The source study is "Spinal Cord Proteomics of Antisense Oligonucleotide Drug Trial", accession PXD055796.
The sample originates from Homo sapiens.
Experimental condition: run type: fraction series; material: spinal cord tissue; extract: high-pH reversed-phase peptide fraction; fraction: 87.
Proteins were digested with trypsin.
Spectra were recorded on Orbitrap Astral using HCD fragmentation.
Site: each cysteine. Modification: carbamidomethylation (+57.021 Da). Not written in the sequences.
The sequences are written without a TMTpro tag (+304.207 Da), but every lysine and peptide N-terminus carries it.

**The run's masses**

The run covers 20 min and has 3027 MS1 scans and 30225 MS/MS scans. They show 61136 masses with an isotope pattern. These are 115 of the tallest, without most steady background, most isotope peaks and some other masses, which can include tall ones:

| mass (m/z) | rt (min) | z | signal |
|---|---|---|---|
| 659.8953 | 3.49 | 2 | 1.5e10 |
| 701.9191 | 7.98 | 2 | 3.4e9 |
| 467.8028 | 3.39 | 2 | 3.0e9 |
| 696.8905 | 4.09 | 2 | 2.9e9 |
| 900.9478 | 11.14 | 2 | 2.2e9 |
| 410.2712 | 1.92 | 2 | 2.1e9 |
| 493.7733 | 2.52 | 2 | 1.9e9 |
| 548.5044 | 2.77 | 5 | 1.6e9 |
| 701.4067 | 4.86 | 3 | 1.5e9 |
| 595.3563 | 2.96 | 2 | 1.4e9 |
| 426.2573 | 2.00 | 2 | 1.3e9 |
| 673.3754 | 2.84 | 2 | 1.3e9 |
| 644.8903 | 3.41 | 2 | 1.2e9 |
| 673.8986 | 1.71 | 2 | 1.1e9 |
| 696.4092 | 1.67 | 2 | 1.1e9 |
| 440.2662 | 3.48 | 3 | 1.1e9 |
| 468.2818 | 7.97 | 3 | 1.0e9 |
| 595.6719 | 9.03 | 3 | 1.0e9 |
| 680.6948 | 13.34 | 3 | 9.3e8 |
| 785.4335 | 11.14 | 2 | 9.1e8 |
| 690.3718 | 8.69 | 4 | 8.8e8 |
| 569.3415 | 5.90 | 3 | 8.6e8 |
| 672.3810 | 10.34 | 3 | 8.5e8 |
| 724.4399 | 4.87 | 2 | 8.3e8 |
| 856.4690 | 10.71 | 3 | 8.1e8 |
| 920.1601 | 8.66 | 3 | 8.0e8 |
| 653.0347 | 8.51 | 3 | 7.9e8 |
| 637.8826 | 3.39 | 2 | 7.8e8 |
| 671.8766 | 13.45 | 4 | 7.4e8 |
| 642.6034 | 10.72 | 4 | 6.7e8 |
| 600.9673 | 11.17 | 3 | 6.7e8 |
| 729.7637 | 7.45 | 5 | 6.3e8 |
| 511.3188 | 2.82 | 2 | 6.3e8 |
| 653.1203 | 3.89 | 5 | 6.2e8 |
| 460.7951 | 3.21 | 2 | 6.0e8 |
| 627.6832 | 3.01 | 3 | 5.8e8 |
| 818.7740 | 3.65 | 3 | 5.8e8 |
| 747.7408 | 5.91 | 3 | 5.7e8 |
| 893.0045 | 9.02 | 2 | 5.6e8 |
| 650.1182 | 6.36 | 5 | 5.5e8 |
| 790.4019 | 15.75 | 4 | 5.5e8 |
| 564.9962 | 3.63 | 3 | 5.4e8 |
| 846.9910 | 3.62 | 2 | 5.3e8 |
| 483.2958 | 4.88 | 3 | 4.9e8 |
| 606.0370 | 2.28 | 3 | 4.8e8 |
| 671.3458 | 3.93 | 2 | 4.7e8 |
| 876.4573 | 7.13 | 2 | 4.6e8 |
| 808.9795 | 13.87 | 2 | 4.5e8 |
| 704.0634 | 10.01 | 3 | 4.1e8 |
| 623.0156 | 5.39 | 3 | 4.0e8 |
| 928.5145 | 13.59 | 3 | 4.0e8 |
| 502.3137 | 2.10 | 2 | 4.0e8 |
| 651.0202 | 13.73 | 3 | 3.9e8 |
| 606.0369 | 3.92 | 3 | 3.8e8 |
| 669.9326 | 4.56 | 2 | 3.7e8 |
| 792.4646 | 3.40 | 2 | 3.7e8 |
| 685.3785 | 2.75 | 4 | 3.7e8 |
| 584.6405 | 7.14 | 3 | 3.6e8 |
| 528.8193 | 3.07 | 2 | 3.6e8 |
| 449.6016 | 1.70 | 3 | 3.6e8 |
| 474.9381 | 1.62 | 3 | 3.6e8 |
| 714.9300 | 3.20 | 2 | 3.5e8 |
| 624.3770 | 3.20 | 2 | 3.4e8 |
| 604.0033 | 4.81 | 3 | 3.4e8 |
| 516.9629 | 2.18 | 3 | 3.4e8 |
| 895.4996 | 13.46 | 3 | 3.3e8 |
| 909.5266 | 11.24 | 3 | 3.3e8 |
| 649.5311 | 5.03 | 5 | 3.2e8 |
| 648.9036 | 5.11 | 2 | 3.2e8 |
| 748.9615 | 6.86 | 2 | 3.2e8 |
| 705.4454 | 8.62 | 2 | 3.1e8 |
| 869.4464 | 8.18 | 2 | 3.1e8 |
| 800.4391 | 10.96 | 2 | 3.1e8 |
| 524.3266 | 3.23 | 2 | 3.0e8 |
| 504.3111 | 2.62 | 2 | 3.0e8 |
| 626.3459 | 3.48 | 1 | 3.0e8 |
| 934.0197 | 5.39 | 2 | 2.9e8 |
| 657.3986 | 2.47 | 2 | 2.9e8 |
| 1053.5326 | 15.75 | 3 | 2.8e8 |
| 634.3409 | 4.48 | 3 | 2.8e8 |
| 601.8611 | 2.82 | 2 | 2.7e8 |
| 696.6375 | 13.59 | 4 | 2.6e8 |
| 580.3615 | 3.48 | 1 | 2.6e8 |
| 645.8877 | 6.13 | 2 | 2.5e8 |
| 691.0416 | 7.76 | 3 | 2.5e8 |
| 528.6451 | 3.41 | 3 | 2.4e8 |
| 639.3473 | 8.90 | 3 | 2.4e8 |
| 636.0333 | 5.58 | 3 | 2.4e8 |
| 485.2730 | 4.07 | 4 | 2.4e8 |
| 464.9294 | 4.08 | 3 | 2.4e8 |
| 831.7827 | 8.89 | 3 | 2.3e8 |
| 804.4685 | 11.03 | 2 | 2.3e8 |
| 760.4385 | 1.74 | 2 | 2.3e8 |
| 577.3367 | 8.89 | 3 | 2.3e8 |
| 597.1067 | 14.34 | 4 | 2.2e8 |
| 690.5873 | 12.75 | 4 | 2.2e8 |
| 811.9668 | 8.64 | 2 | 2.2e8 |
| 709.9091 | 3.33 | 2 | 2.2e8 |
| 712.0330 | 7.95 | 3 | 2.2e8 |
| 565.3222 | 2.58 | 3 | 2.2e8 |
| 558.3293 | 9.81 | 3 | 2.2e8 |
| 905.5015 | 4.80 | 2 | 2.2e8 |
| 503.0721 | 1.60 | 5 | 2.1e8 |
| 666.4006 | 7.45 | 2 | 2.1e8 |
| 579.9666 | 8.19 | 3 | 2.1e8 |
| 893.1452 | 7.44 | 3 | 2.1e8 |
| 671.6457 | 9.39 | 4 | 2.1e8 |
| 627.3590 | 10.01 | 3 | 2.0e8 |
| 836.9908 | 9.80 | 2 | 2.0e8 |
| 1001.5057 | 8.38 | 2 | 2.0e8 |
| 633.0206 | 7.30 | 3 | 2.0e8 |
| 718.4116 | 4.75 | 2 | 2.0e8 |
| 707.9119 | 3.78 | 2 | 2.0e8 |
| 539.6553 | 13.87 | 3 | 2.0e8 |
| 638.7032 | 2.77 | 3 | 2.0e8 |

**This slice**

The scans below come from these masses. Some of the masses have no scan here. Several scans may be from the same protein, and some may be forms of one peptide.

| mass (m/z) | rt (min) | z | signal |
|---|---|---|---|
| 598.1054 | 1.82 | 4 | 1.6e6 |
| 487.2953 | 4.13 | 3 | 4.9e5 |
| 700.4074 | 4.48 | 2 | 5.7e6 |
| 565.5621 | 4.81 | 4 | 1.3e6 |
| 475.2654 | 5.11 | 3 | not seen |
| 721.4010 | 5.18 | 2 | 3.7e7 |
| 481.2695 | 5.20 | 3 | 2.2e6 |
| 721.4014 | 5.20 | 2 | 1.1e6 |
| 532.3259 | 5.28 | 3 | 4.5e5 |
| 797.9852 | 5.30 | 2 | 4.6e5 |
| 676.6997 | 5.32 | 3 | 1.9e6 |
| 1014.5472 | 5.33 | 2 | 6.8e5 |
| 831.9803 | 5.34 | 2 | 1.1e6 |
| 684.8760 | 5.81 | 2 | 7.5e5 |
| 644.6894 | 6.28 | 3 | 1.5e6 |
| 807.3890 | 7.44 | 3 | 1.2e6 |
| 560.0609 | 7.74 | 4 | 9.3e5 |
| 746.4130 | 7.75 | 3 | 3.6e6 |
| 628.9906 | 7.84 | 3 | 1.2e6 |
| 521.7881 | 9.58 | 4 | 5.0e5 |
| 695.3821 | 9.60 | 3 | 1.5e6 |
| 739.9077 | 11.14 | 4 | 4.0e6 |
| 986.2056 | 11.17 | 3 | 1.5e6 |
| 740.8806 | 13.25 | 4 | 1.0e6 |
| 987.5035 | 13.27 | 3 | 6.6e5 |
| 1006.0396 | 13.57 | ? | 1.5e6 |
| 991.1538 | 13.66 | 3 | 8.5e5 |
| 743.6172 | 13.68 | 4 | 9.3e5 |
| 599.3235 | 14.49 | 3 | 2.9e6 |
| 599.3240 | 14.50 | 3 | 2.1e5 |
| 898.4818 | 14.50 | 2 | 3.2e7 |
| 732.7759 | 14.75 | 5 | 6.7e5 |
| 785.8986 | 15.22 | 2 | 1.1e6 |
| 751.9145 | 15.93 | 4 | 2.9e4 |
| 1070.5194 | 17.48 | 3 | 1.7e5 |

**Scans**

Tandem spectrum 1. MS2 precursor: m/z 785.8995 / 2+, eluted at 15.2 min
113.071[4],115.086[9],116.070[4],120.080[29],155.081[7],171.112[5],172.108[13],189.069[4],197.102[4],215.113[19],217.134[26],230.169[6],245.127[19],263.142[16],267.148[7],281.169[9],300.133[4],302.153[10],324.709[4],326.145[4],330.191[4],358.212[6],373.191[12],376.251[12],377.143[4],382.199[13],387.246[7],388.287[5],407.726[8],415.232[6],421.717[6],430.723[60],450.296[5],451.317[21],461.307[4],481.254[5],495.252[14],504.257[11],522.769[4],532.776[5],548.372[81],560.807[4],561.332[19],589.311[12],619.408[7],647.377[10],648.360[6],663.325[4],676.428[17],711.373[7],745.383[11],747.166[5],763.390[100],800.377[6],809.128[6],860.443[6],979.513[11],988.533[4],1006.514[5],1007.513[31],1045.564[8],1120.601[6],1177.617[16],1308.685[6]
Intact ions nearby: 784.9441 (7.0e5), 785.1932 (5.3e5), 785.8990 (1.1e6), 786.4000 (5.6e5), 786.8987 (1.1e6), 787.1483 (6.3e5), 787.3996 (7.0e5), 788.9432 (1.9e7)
First choice: AGQSDPFLGMIM
How sure: 0.99
Ion assignments: [(120.080, "immonium F"), (263.142, "y2"), (302.153, "internal-LGM"), (358.212, "internal-PFL"), (376.251, "b1"), (415.232, "internal-PFLG"), (561.332, "b3"), (648.360, "b4"), (745.383, "b5-H2O"), (763.390, "b5"), (860.443, "b6"), (979.513, "a7"), (1007.513, "b7"), (1120.601, "b8"), (1177.617, "b9")]

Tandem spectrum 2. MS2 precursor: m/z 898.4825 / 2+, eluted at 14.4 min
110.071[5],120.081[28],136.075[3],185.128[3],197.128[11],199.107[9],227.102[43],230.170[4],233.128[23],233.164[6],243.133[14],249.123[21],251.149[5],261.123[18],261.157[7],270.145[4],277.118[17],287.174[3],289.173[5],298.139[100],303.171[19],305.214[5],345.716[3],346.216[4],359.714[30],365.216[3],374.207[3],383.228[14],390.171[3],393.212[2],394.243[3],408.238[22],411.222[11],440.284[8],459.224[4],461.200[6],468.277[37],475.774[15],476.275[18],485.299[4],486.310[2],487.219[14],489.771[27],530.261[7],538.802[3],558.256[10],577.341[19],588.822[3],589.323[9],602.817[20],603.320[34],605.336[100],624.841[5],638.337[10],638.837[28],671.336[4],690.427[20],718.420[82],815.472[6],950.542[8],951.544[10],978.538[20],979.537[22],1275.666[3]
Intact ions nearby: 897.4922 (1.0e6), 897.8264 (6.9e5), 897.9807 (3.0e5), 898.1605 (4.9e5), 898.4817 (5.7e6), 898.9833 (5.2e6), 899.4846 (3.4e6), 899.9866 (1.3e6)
First choice: YHLPYPEAIFEI
How sure: 0.99
Ion assignments: [(110.071, "immonium H"), (120.081, "immonium F"), (136.075, "immonium Y"), (243.133, "y2-H2O"), (298.139, "internal-PEA"), (305.214, "cleaved tag"), (374.207, "internal-LPY"), (411.222, "internal-PEAI"), (440.284, "a1"), (461.200, "internal-YPEA"), (468.277, "b1"), (487.219, "internal-PYPE"), (558.256, "internal-PYPEA"), (577.341, "a2"), (602.817, "b7²⁺"), (605.336, "b2"), (638.337, "b8²⁺"), (671.336, "internal-PYPEAI"), (690.427, "a3"), (718.420, "b3"), (815.472, "b4"), (950.542, "a5"), (978.538, "b5"), (979.537, "b5 13C"), (1275.666, "b8")]

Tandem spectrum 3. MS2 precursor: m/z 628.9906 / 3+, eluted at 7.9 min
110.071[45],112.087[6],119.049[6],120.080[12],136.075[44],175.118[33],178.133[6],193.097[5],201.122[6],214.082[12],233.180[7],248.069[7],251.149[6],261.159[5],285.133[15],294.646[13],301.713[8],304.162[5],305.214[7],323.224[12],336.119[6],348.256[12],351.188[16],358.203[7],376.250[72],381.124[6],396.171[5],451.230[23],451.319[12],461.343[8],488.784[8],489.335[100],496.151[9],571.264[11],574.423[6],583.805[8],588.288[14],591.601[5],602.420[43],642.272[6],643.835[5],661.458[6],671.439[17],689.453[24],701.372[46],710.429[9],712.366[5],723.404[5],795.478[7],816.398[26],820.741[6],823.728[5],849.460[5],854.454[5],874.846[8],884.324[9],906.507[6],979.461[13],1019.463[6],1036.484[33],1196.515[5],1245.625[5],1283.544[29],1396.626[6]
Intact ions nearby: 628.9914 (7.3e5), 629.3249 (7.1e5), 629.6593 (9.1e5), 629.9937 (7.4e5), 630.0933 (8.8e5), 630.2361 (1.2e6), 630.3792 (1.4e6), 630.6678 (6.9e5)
First choice: AILSCGYDLHFER
How sure: 0.99
Ion assignments: [(110.071, "immonium H"), (112.087, "immonium R-NH3"), (120.080, "immonium F"), (136.075, "immonium Y"), (175.118, "y1"), (201.122, "internal-LS"), (248.069, "internal-SC"), (251.149, "internal-LH"), (285.133, "internal-HF"), (294.646, "y4²⁺"), (304.162, "y2"), (305.214, "cleaved tag"), (336.119, "internal-GYD"), (348.256, "a1"), (351.188, "y5²⁺"), (376.250, "b1"), (381.124, "internal-CGY"), (451.230, "y3"), (461.343, "a2"), (489.335, "b2"), (496.151, "internal-CGYD"), (571.264, "y4-NH3"), (574.423, "a3"), (588.288, "y4"), (602.420, "b3"), (642.272, "y10²⁺"), (661.458, "a4"), (671.439, "b4-H2O"), (689.453, "b4"), (701.372, "y5"), (816.398, "y6"), (906.507, "b6"), (979.461, "y7"), (1019.463, "y8-NH3"), (1036.484, "y8"), (1196.515, "y9"), (1283.544, "y10"), (1396.626, "y11")]

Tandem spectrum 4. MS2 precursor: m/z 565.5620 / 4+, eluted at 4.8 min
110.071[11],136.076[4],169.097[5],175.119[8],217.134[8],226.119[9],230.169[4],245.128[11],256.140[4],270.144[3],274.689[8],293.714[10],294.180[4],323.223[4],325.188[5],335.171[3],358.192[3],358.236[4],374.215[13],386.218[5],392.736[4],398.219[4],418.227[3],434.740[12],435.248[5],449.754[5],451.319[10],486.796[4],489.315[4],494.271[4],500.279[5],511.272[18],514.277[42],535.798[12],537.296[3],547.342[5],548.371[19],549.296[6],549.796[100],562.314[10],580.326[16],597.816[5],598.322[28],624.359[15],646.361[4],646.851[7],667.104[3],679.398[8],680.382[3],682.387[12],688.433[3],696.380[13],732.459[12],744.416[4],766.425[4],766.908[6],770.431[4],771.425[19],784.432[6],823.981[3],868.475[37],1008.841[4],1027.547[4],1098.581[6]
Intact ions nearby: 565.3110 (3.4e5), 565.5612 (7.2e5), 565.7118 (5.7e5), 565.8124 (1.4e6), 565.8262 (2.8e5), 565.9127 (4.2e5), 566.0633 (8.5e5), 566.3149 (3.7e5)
First choice: RPPENEAPPVPFLHAQR
How sure: 0.99
Ion assignments: [(110.071, "immonium H"), (169.097, "internal-AP"), (175.119, "y1"), (217.134, "internal-PF-CO"), (245.128, "internal-PF"), (256.140, "y4²⁺"), (294.180, "internal-PPV"), (374.215, "y3"), (386.218, "y6²⁺"), (392.736, "b4²⁺"), (398.219, "internal-FLH"), (434.740, "y7²⁺"), (449.754, "b5²⁺"), (511.272, "y4"), (514.277, "b6²⁺"), (549.796, "b7²⁺"), (598.322, "b8²⁺"), (624.359, "y5"), (646.851, "b9²⁺"), (696.380, "b10²⁺"), (771.425, "y6"), (868.475, "y7"), (1027.547, "b6"), (1098.581, "b7")]

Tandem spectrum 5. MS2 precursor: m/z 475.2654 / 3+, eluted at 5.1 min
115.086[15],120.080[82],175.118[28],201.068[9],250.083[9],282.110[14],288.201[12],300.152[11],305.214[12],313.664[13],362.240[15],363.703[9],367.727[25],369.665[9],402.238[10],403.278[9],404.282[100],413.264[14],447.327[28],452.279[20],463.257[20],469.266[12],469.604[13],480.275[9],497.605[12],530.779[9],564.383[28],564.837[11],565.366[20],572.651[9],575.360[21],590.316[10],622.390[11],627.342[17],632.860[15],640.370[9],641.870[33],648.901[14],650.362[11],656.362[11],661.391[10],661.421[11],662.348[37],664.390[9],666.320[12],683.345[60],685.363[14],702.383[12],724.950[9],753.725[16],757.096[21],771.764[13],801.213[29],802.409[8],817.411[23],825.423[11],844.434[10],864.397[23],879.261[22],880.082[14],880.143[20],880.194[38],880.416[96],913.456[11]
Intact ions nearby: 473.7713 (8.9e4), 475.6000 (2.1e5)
First choice: none found

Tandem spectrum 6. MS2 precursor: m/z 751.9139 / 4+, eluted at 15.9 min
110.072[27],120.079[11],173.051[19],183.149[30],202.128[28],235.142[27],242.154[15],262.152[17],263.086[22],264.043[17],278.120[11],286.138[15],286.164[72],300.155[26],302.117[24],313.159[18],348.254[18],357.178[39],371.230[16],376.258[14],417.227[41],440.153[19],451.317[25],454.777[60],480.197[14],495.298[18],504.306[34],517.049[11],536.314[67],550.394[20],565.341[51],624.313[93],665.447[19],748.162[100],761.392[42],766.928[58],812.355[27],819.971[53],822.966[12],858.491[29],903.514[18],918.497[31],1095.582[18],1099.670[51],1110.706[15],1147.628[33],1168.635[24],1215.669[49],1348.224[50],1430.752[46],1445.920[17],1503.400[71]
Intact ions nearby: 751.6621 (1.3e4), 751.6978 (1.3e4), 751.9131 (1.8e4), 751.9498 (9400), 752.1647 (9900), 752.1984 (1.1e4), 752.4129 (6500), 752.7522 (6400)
First choice: no reliable match

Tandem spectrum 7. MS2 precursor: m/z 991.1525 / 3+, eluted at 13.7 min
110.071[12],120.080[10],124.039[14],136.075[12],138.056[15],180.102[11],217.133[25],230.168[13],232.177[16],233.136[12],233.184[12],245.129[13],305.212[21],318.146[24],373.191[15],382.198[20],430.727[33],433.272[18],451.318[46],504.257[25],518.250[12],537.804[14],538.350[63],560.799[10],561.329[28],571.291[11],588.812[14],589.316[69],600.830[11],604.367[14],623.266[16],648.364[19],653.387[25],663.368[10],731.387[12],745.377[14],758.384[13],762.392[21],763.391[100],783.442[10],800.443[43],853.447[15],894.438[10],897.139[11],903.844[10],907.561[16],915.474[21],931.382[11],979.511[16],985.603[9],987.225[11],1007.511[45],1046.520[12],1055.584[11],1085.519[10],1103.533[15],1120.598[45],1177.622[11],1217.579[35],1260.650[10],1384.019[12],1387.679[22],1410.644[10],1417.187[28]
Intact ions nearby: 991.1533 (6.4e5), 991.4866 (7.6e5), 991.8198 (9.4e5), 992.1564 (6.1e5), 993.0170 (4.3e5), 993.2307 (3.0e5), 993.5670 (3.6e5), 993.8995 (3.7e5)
Compared with scan 1, the neutral mass is about 1400.65 Da heavier. The peaks in common include that scan's b3, b4, b5, b7, b8 and b9.
First choice: AGQSDPFLGM(+15.99)IM(+15.99)GLGGGMDFDSK
How sure: 0.99
Ion assignments: [(120.080, "immonium F"), (217.133, "internal-PF-CO"), (245.129, "internal-PF"), (305.212, "cleaved tag"), (318.146, "internal-LGM(+15.99)"), (433.272, "b2"), (451.318, "y1"), (538.350, "y2"), (561.329, "b3"), (648.364, "b4"), (653.387, "y3"), (745.377, "b5-H2O"), (763.391, "b5"), (800.443, "y4"), (915.474, "y5"), (979.511, "a7"), (1007.511, "b7"), (1046.520, "y6"), (1085.519, "y7-H2O"), (1103.533, "y7"), (1120.598, "b8"), (1177.622, "b9"), (1217.579, "y9"), (1260.650, "b10-CH4SO"), (1387.679, "y11")]

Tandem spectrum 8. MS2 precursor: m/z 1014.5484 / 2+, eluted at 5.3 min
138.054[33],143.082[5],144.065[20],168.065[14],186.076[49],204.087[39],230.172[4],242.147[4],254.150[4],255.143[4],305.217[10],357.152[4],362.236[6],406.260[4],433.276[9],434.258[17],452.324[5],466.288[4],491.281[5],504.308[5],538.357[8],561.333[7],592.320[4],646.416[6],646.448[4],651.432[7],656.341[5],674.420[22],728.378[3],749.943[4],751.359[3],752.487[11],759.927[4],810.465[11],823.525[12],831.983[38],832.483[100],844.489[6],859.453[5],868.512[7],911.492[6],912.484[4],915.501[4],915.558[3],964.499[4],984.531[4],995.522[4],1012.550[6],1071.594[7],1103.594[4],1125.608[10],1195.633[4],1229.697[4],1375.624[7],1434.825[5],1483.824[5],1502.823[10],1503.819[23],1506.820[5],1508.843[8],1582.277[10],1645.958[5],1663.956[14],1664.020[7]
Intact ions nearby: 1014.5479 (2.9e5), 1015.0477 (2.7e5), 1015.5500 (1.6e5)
First choice: ETTFGATLSK + O-linked sugar of composition HexNAc1Hex1 (+365.132 Da) (site open)
How sure: 0.90
Ion assignments: [(138.054, "ox HexNAc fragment"), (144.065, "ox HexNAc fragment"), (168.065, "ox HexNAc-2H2O"), (186.076, "ox HexNAc-H2O"), (204.087, "ox HexNAc"), (305.217, "cleaved tag"), (406.260, "a1"), (434.258, "b1"), (538.357, "y2"), (651.432, "y3"), (752.487, "y4"), (823.525, "y5"), (831.983, "Y0²⁺"), (911.492, "b6"), (1125.608, "b8"), (1229.697, "y9")]

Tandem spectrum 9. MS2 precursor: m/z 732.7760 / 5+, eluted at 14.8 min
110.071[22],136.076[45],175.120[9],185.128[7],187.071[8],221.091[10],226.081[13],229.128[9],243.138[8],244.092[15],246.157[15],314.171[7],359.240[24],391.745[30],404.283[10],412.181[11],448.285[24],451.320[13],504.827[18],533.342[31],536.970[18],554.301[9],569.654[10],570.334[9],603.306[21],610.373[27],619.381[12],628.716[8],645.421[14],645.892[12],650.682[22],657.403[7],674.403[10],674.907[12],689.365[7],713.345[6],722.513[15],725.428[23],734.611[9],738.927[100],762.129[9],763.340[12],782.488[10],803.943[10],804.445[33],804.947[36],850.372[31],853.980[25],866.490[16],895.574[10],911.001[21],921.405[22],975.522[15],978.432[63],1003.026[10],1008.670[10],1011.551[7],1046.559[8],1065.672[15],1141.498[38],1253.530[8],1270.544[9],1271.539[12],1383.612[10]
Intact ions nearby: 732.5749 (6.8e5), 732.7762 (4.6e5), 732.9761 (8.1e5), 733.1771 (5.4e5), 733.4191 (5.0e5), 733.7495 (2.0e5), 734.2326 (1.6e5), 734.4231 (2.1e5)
First choice: VLGAHILGPGAGEMVNEAALALEYGASCEDIAR via the M+1 peak
How sure: 0.99
Ion assignments: [(110.071, "immonium H"), (136.076, "immonium Y"), (175.120, "y1"), (185.128, "internal-AL"), (187.071, "internal-GE"), (221.091, "internal-YG"), (226.081, "internal-NE-H2O"), (229.128, "y2-NH3"), (244.092, "internal-NE"), (246.157, "y2"), (314.171, "internal-ALE"), (359.240, "y3"), (391.745, "b5²⁺"), (404.283, "b1"), (412.181, "internal-PGAGE"), (448.285, "b6²⁺"), (504.827, "b7²⁺"), (533.342, "b8²⁺"), (603.306, "y5"), (610.373, "b10²⁺"), (645.421, "b4"), (645.892, "b11²⁺"), (674.403, "b12²⁺"), (674.907, "b12²⁺ 13C"), (738.927, "b13²⁺"), (763.340, "y6"), (782.488, "b5"), (804.445, "b14²⁺"), (804.947, "b14²⁺ 13C"), (850.372, "y7"), (853.980, "b15²⁺"), (895.574, "b6"), (911.001, "b16²⁺"), (921.405, "y8"), (975.522, "b17²⁺"), (978.432, "y9"), (1008.670, "b7"), (1046.559, "b19²⁺"), (1065.672, "b8"), (1141.498, "y10"), (1253.530, "y11-NH3"), (1270.544, "y11"), (1271.539, "y11 13C"), (1383.612, "y12")]

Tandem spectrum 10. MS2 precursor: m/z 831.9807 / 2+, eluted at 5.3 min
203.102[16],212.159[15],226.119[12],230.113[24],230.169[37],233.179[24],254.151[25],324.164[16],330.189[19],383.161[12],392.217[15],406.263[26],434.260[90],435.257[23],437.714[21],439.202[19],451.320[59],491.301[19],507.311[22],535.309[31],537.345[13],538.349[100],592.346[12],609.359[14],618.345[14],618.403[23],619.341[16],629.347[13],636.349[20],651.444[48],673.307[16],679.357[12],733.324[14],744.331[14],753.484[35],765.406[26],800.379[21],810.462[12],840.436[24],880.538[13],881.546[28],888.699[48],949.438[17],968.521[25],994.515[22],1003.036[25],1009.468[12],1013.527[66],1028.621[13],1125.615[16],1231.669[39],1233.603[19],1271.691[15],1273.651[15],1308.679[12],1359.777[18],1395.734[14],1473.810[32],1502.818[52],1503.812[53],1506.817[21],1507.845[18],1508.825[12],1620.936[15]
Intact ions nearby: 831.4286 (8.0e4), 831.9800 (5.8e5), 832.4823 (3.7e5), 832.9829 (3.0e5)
First choice: ETTFGATLSK
How sure: 0.99
Ion assignments: [(230.113, "internal-GAT"), (406.263, "a1"), (434.260, "b1"), (451.320, "y1"), (507.311, "a2"), (535.309, "b2"), (538.349, "y2"), (618.345, "b3-H2O"), (636.349, "b3"), (651.444, "y3"), (765.406, "b4-H2O"), (840.436, "b5"), (880.538, "y6"), (994.515, "b7-H2O"), (1125.615, "b8")]

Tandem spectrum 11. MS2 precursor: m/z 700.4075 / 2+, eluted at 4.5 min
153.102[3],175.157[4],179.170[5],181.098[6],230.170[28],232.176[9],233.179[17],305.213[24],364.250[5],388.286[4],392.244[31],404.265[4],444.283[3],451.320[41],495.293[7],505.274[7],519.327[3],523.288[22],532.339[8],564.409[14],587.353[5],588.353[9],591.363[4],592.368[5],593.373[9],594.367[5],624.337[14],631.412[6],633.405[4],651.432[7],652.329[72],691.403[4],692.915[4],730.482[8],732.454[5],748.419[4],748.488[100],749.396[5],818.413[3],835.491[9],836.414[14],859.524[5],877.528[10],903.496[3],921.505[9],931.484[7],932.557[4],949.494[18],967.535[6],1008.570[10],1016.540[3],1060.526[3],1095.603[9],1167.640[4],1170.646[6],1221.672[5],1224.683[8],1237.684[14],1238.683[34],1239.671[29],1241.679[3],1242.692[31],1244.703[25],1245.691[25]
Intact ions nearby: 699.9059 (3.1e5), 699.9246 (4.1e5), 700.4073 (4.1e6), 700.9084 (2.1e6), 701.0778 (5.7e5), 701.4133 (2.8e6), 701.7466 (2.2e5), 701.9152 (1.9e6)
First choice: SMEPSLK
How sure: 0.99
Ion assignments: [(305.213, "cleaved tag"), (364.250, "a1"), (392.244, "b1"), (451.320, "y1"), (495.293, "a2"), (505.274, "b2-H2O"), (523.288, "b2"), (564.409, "y2"), (624.337, "a3"), (651.432, "y3"), (652.329, "b3"), (691.403, "prec-H2O²⁺"), (730.482, "y4-H2O"), (748.488, "y4"), (749.396, "b4"), (818.413, "b5-H2O"), (836.414, "b5"), (859.524, "y5-H2O"), (877.528, "y5"), (921.505, "a6"), (931.484, "b6-H2O"), (949.494, "b6"), (1008.570, "y6")]

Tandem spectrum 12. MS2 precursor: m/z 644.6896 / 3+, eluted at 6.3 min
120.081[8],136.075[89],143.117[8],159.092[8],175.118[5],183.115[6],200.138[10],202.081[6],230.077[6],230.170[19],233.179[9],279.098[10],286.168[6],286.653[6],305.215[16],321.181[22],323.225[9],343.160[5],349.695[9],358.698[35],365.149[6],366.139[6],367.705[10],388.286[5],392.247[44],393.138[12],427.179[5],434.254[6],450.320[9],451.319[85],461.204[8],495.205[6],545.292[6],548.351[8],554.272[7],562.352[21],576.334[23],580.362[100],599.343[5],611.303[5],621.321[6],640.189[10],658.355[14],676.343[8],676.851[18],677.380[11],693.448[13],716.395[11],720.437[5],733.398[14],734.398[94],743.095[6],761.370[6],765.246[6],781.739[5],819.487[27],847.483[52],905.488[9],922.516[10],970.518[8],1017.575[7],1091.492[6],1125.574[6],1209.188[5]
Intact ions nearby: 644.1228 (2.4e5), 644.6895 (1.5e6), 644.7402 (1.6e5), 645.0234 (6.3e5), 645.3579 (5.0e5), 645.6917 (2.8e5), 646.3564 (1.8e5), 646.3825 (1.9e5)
First choice: SPSTGLYDNLEK
How sure: 0.99
Ion assignments: [(136.075, "immonium Y"), (202.081, "internal-DN-CO"), (230.077, "internal-DN"), (279.098, "internal-YD"), (305.215, "cleaved tag"), (343.160, "internal-DNL"), (392.247, "b1"), (393.138, "internal-YDN"), (451.319, "y1"), (562.352, "y2-H2O"), (576.334, "b3"), (580.362, "y2"), (677.380, "b4"), (693.448, "y3"), (716.395, "b5-H2O"), (734.398, "b5"), (819.487, "a6"), (847.483, "b6"), (905.488, "y5-NH3"), (922.516, "y5"), (1125.574, "b8")]

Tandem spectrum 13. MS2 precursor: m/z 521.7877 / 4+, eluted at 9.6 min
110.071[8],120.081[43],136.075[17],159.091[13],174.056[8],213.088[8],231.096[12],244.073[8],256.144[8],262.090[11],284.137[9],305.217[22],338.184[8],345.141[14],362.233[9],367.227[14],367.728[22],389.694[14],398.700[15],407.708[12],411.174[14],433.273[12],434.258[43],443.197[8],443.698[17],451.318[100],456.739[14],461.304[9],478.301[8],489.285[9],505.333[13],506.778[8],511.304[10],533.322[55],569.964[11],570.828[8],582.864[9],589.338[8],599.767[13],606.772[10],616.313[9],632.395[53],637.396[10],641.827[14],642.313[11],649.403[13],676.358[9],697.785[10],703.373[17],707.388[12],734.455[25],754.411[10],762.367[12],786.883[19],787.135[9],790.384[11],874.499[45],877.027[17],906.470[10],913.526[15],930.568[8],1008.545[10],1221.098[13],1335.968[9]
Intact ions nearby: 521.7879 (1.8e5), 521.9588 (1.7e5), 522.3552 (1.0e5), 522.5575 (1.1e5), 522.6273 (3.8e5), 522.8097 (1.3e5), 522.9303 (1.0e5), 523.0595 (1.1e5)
First choice: EVVCTENLTPWK
How sure: 0.99
Ion assignments: [(159.091, "immonium W"), (345.141, "internal-TEN"), (367.728, "y3²⁺"), (434.258, "b1"), (451.318, "y1"), (505.333, "a2"), (533.322, "b2"), (632.395, "b3"), (637.396, "y2"), (734.455, "y3"), (930.568, "y5-H2O")]

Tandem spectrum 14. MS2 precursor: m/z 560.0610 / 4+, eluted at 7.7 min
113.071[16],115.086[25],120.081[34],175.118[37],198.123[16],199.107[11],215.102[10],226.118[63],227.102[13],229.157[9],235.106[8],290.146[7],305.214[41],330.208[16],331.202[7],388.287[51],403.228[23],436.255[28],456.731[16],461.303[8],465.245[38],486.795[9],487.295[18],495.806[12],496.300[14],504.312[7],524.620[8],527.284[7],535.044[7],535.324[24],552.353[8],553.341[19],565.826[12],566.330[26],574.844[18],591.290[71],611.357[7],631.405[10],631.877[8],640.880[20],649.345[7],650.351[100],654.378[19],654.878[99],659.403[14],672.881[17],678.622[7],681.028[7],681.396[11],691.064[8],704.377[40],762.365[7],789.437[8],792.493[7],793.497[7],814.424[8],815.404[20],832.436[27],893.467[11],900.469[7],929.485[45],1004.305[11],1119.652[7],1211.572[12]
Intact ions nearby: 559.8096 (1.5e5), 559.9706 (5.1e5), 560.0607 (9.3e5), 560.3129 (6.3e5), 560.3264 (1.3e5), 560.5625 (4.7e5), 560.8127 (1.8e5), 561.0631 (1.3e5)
First choice: MVDPEKPQLGMIDR
How sure: 0.99
Ion assignments: [(175.118, "y1"), (198.123, "internal-PQ-CO"), (199.107, "internal-PE-CO"), (215.102, "internal-VD"), (226.118, "internal-PQ"), (227.102, "internal-PE"), (290.146, "y2"), (305.214, "cleaved tag"), (403.228, "y3"), (436.255, "b1"), (456.731, "y8-NH3²⁺"), (465.245, "y8²⁺"), (535.324, "b2"), (591.290, "y5"), (650.351, "b3"), (654.878, "b6²⁺"), (659.403, "internal-PEK"), (672.881, "y9-NH3²⁺"), (681.396, "y9²⁺"), (704.377, "y6"), (814.424, "y7-H2O"), (815.404, "y7-NH3"), (832.436, "y7"), (929.485, "y8")]

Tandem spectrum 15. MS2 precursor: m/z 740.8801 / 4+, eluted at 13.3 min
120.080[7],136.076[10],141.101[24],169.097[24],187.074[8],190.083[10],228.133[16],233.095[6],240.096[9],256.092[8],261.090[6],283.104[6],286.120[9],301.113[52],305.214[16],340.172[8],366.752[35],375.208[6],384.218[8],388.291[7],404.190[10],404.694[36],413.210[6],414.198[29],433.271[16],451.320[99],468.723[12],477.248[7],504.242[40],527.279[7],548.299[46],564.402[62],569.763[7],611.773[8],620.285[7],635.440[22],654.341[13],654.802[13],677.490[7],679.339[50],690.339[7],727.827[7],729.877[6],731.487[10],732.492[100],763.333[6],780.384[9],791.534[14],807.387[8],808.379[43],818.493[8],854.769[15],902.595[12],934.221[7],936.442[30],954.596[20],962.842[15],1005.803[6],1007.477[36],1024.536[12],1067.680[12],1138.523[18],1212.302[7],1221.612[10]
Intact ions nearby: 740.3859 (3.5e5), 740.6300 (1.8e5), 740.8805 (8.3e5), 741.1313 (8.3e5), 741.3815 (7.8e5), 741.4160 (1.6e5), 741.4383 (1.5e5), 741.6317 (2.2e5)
First choice: QDMEQAMTSSEMANSLGLPALK
How sure: 0.99
Ion assignments: [(141.101, "internal-PA-CO"), (169.097, "internal-PA"), (233.095, "internal-MT"), (261.090, "internal-ME"), (305.214, "cleaved tag"), (366.752, "y4²⁺"), (433.271, "b1"), (451.320, "y1"), (548.299, "b2"), (564.402, "y2"), (635.440, "y3"), (679.339, "b3"), (732.492, "y4"), (780.384, "a4"), (808.379, "b4"), (902.595, "y6"), (936.442, "b5"), (1007.477, "b6"), (1138.523, "b7")]

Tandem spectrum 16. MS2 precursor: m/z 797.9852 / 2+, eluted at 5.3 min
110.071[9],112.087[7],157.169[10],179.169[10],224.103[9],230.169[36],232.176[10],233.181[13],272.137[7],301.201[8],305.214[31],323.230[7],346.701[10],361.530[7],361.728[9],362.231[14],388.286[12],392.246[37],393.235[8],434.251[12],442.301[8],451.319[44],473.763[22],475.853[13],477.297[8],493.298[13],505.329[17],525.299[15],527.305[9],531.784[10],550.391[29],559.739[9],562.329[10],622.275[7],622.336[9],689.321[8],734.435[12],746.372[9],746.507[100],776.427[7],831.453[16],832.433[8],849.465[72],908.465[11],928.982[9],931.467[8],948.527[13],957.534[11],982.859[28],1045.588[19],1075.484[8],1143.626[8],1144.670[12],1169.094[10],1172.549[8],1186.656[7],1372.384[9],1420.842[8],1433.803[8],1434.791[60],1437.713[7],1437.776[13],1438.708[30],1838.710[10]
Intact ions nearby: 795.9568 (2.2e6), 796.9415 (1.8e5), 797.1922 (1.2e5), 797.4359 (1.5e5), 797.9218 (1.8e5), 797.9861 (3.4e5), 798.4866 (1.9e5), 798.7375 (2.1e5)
First choice: SLTQDPVVK
How sure: 0.99
Ion assignments: [(305.214, "cleaved tag"), (392.246, "b1"), (451.319, "y1"), (505.329, "b2"), (550.391, "y2"), (734.435, "b4"), (746.507, "y4"), (831.453, "b5-H2O"), (832.433, "b5-NH3"), (849.465, "b5"), (1045.588, "b7")]

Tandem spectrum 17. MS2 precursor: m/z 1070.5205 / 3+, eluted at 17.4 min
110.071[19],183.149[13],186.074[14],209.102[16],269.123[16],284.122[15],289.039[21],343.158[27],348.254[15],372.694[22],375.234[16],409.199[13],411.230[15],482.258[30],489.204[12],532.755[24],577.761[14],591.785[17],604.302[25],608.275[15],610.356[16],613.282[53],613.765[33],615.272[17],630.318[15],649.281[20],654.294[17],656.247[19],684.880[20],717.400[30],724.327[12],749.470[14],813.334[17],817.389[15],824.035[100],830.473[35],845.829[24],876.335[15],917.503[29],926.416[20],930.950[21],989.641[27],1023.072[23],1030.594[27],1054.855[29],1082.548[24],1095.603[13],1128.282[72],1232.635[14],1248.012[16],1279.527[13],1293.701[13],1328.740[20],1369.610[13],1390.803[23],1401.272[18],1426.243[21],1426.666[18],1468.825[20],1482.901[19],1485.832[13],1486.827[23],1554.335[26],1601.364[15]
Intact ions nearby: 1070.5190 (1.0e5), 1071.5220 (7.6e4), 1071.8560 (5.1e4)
First choice: ATECCGNQAAGNDALQDVLSLLNDLSR
How sure: 0.90
Ion assignments: [(348.254, "a1"), (375.234, "y3"), (604.302, "y5"), (717.400, "y6"), (830.473, "y7"), (917.503, "y8"), (926.416, "b5"), (1030.594, "y9"), (1279.527, "b9-NH3"), (1468.825, "y13-NH3"), (1485.832, "y13"), (1486.827, "y13 13C")]

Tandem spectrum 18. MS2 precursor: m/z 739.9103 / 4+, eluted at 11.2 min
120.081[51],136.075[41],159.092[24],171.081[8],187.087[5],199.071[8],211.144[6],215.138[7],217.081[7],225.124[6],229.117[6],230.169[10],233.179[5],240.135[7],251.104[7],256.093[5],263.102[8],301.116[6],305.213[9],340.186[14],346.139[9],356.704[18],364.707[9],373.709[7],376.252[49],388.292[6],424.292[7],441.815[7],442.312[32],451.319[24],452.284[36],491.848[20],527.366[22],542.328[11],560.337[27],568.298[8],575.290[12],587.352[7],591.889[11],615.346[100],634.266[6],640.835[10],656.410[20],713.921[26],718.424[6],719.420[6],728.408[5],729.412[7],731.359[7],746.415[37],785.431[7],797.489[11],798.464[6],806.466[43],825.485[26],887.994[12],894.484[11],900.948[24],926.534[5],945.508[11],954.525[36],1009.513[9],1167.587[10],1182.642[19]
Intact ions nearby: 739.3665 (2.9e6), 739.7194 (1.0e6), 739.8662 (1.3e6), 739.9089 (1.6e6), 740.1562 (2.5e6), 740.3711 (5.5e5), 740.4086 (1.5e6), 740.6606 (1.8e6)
First choice: FYPLEIDYGQDEEAVKK
How sure: 0.99
Ion assignments: [(120.081, "immonium F"), (136.075, "immonium Y"), (211.144, "internal-PL"), (229.117, "internal-ID"), (301.116, "internal-GQD"), (305.213, "cleaved tag"), (340.186, "internal-PLE"), (424.292, "a1"), (442.312, "y2²⁺"), (451.319, "y1"), (452.284, "b1"), (491.848, "y3²⁺"), (527.366, "y4²⁺"), (568.298, "internal-PLEID"), (587.352, "a2"), (591.889, "y5²⁺"), (615.346, "b2"), (656.410, "y6²⁺"), (713.921, "y7²⁺"), (731.359, "internal-PLEIDY"), (797.489, "a4"), (806.466, "y9²⁺"), (825.485, "b4"), (887.994, "y10²⁺"), (926.534, "a5"), (945.508, "y11²⁺"), (954.525, "b5"), (1182.642, "b7")]

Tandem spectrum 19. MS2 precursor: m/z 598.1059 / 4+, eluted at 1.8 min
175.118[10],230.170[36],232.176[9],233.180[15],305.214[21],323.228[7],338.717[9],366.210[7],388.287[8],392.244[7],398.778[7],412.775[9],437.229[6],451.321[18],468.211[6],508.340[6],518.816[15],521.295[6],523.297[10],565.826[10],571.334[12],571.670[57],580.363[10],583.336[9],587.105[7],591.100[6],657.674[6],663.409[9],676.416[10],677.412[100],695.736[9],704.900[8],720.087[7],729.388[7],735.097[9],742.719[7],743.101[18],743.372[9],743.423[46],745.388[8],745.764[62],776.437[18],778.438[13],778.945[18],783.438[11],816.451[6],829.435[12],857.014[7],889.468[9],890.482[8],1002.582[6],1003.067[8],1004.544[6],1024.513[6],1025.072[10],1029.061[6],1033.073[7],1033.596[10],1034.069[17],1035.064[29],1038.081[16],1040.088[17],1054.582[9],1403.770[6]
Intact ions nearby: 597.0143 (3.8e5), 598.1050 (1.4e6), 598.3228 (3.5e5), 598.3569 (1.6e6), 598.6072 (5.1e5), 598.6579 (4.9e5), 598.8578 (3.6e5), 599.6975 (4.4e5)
First choice: SKPDEKDPEK
How sure: 0.99
Ion assignments: [(305.214, "cleaved tag"), (392.244, "b1"), (412.775, "b2²⁺"), (451.321, "y1"), (518.816, "b4²⁺"), (571.670, "b7³⁺"), (580.363, "y2"), (583.336, "b5²⁺"), (677.412, "y3"), (783.438, "y8²⁺"), (857.014, "b7²⁺")]

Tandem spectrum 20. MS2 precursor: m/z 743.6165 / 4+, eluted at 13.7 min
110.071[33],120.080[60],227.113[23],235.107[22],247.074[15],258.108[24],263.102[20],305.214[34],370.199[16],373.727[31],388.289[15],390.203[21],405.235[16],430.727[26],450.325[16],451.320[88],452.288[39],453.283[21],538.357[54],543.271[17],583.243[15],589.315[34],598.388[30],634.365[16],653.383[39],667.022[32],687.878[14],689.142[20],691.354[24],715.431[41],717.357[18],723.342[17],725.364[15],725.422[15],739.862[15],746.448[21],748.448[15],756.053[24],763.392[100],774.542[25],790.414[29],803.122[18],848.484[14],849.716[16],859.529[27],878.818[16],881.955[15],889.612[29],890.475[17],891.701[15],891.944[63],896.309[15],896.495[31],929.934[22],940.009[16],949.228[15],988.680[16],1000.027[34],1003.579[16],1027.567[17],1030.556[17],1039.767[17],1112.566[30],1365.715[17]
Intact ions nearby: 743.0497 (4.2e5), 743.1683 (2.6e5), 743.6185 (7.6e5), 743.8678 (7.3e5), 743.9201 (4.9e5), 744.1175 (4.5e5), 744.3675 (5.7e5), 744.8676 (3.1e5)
First choice: AGQSDPFLGM(+15.99)IMGLGGGM(+15.99)DFDSK
How sure: 0.25
Also possible: AGQSDPFLGMIM(+15.99)GLGGGM(+15.99)DFDSK 0.20; AGQSDPFLGM(+15.99)IM(+15.99)GLGGGMDFDSK 0.10
Ion assignments, taking the likeliest candidate: [(120.080, "immonium F"), (305.214, "cleaved tag"), (451.320, "y1"), (538.357, "y2"), (653.383, "y3"), (763.392, "b5")]

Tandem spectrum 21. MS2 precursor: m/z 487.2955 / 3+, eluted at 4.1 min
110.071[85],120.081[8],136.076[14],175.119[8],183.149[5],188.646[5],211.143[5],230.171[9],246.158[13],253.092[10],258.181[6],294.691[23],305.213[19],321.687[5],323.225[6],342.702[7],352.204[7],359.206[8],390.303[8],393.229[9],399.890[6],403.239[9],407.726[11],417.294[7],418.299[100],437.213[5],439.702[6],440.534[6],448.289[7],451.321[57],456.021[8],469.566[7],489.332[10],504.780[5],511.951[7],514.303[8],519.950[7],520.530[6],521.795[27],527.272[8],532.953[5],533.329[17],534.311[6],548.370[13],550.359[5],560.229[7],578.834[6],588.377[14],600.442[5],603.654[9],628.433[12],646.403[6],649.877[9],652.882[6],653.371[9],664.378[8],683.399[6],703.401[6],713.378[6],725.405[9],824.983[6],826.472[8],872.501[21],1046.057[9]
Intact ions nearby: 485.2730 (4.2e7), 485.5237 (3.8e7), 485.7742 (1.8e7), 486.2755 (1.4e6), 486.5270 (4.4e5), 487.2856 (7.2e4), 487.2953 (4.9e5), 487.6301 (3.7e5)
First choice: LPIEDHK
How sure: 0.98
Ion assignments: [(110.071, "immonium H"), (183.149, "internal-PI-CO"), (211.143, "internal-PI"), (253.092, "internal-DH"), (294.691, "y2²⁺"), (305.213, "cleaved tag"), (352.204, "y3²⁺"), (390.303, "a1"), (407.726, "y4-H2O²⁺"), (418.299, "b1"), (451.321, "y1"), (521.795, "y6²⁺"), (588.377, "y2"), (600.442, "a3"), (628.433, "b3"), (703.401, "y3"), (872.501, "b5")]

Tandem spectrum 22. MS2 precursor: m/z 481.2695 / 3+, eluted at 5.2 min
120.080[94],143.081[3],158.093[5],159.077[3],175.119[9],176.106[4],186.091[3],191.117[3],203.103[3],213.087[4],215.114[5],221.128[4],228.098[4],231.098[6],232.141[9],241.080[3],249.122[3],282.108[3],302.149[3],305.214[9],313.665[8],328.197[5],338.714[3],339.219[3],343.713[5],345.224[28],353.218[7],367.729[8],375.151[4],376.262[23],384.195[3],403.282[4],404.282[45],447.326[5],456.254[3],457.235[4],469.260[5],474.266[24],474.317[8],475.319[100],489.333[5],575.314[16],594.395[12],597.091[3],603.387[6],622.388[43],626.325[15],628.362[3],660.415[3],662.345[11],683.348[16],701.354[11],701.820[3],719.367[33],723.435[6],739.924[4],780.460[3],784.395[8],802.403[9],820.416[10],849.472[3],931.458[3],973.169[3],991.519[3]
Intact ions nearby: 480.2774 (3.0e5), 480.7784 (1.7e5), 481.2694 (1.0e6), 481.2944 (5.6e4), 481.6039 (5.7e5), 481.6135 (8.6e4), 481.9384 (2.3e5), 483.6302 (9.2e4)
First choice: VAFTGSTEIGR
How sure: 0.99
Ion assignments: [(120.080, "immonium F"), (158.093, "y1-NH3"), (159.077, "internal-TG"), (175.119, "y1"), (203.103, "internal-TE-CO"), (213.087, "internal-TE-H2O"), (215.114, "y2-NH3"), (221.128, "internal-FT-CO"), (231.098, "internal-TE"), (232.141, "y2"), (249.122, "internal-FT"), (305.214, "cleaved tag"), (328.197, "y3-NH3"), (345.224, "y3"), (375.151, "internal-GSTE"), (404.282, "b1"), (447.326, "a2"), (456.254, "y4-H2O"), (457.235, "y4-NH3"), (474.266, "y4"), (475.319, "b2"), (575.314, "y5"), (594.395, "a3"), (622.388, "b3"), (662.345, "y6"), (701.354, "y7-H2O"), (719.367, "y7"), (723.435, "b4"), (780.460, "b5"), (802.403, "y8-H2O"), (820.416, "y8"), (849.472, "b6-H2O")]

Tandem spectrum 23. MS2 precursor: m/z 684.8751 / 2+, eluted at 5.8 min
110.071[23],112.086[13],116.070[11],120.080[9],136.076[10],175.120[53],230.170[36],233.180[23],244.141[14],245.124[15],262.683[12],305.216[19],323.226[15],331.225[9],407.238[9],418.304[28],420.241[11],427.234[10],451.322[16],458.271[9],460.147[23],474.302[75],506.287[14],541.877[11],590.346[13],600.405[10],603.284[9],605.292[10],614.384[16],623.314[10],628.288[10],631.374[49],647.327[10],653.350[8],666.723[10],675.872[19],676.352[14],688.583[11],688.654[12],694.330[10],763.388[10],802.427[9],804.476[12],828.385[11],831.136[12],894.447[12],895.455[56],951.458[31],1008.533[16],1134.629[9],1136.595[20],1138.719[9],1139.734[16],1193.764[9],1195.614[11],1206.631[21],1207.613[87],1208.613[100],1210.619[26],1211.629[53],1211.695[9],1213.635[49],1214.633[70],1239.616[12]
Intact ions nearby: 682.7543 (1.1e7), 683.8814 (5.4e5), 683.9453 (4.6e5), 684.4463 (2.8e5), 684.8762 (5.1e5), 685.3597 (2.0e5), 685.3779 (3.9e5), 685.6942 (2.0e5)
First choice: LGMSSDLVSR
How sure: 0.99
Ion assignments: [(112.086, "immonium R-NH3"), (175.120, "y1"), (244.141, "y2-H2O"), (245.124, "y2-NH3"), (305.216, "cleaved tag"), (418.304, "b1"), (474.302, "y4"), (675.872, "prec-H2O²⁺"), (676.352, "y6"), (763.388, "y7"), (894.447, "y8"), (895.455, "b6"), (951.458, "y9"), (1008.533, "b7")]

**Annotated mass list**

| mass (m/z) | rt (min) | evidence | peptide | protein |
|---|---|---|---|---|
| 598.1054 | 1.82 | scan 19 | SKPDEKDPEK | HECTD4 |
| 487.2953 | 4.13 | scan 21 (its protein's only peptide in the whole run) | LPIEDHK | NAIP (rests on one peptide) |
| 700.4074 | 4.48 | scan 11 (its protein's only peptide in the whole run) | SMEPSLK | NCKAP1L (rests on one peptide) |
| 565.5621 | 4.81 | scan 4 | RPPENEAPPVPFLHAQR | PIGT |
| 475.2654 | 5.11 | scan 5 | not assigned | - |
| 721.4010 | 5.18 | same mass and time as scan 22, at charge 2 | VAFTGSTEIGR | ALDH2 |
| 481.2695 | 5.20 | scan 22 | VAFTGSTEIGR | ALDH2 |
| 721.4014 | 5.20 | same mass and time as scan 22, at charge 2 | VAFTGSTEIGR | ALDH2 |
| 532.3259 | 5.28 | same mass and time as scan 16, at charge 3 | SLTQDPVVK | HSPA4L |
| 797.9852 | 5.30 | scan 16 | SLTQDPVVK | HSPA4L |
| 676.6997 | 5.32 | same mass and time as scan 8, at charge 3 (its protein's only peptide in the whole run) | ETTFGATLSK with O-linked sugar of composition HexNAc1Hex1 (+365.132 Da) (unlocalised) | OMG (rests on one peptide) |
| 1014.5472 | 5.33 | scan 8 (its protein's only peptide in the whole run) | ETTFGATLSK with O-linked sugar of composition HexNAc1Hex1 (+365.132 Da); the site is not settled | OMG (rests on one peptide) |
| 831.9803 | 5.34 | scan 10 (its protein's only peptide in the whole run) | ETTFGATLSK | OMG (rests on one peptide) |
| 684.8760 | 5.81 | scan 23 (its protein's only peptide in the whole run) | LGMSSDLVSR | PARP12 (rests on one peptide) |
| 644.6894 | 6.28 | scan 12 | SPSTGLYDNLEK | SIRT2 |
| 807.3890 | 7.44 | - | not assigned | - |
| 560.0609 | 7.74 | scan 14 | MVDPEKPQLGMIDR | PARP1 |
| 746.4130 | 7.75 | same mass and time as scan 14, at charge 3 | MVDPEKPQLGMIDR | PARP1 |
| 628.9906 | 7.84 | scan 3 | AILSCGYDLHFER | HECTD4 |
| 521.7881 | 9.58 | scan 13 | EVVCTENLTPWK | PIGT |
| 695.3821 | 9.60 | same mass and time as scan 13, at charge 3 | EVVCTENLTPWK | PIGT |
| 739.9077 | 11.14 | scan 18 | FYPLEIDYGQDEEAVKK | PARP1 |
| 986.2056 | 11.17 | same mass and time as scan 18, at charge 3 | FYPLEIDYGQDEEAVKK | PARP1 |
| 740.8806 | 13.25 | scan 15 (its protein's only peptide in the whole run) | QDMEQAMTSSEMANSLGLPALK | ARL1 (rests on one peptide) |
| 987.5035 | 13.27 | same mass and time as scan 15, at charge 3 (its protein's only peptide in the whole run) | QDMEQAMTSSEMANSLGLPALK | ARL1 (rests on one peptide) |
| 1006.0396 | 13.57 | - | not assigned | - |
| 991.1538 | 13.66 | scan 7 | AGQSDPFLGM(+15.99)IM(+15.99)GLGGGMDFDSK | SIRT2 |
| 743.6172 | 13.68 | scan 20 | AGQSDPFLGM(+15.99)IMGLGGGM(+15.99)DFDSK (only a guess) | SIRT2, if the peptide is right |
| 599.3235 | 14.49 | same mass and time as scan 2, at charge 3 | YHLPYPEAIFEI | SIRT2 |
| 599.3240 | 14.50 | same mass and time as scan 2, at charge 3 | YHLPYPEAIFEI | SIRT2 |
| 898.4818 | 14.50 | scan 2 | YHLPYPEAIFEI | SIRT2 |
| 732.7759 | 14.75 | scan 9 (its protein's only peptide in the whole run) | VLGAHILGPGAGEMVNEAALALEYGASCEDIAR via the M+1 peak | DLD (rests on one peptide) |
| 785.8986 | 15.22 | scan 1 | AGQSDPFLGMIM | SIRT2 |
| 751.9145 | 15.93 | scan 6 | not assigned | - |
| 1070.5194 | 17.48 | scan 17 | ATECCGNQAAGNDALQDVLSLLNDLSR | HECTD4 |

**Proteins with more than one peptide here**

- Scans 1, 2, 7 and 12: 4 peptides of NAD-dependent protein deacetylase sirtuin-2 (SIRT2, Q8IXJ6). These scans cover residues 98-121 and 290-312 of its 389 residues. Scan 20 may belong here too.
- Scans 3, 17 and 19: 3 peptides of Probable E3 ubiquitin-protein ligase HECTD4 (HECTD4, Q9Y4D8). These scans cover residues 1367-1393, 3385-3394 and 3431-3443 of its 3996 residues.
- Scans 4 and 13: 2 peptides of GPI-anchor transamidase component PIGT (PIGT, Q969N2). These scans cover residues 179-190 and 340-356 of its 578 residues.
- Scans 14 and 18: 2 peptides of Poly [ADP-ribose] polymerase 1 (PARP1, P09874). These scans cover residues 143-156 and 638-654 of its 1014 residues.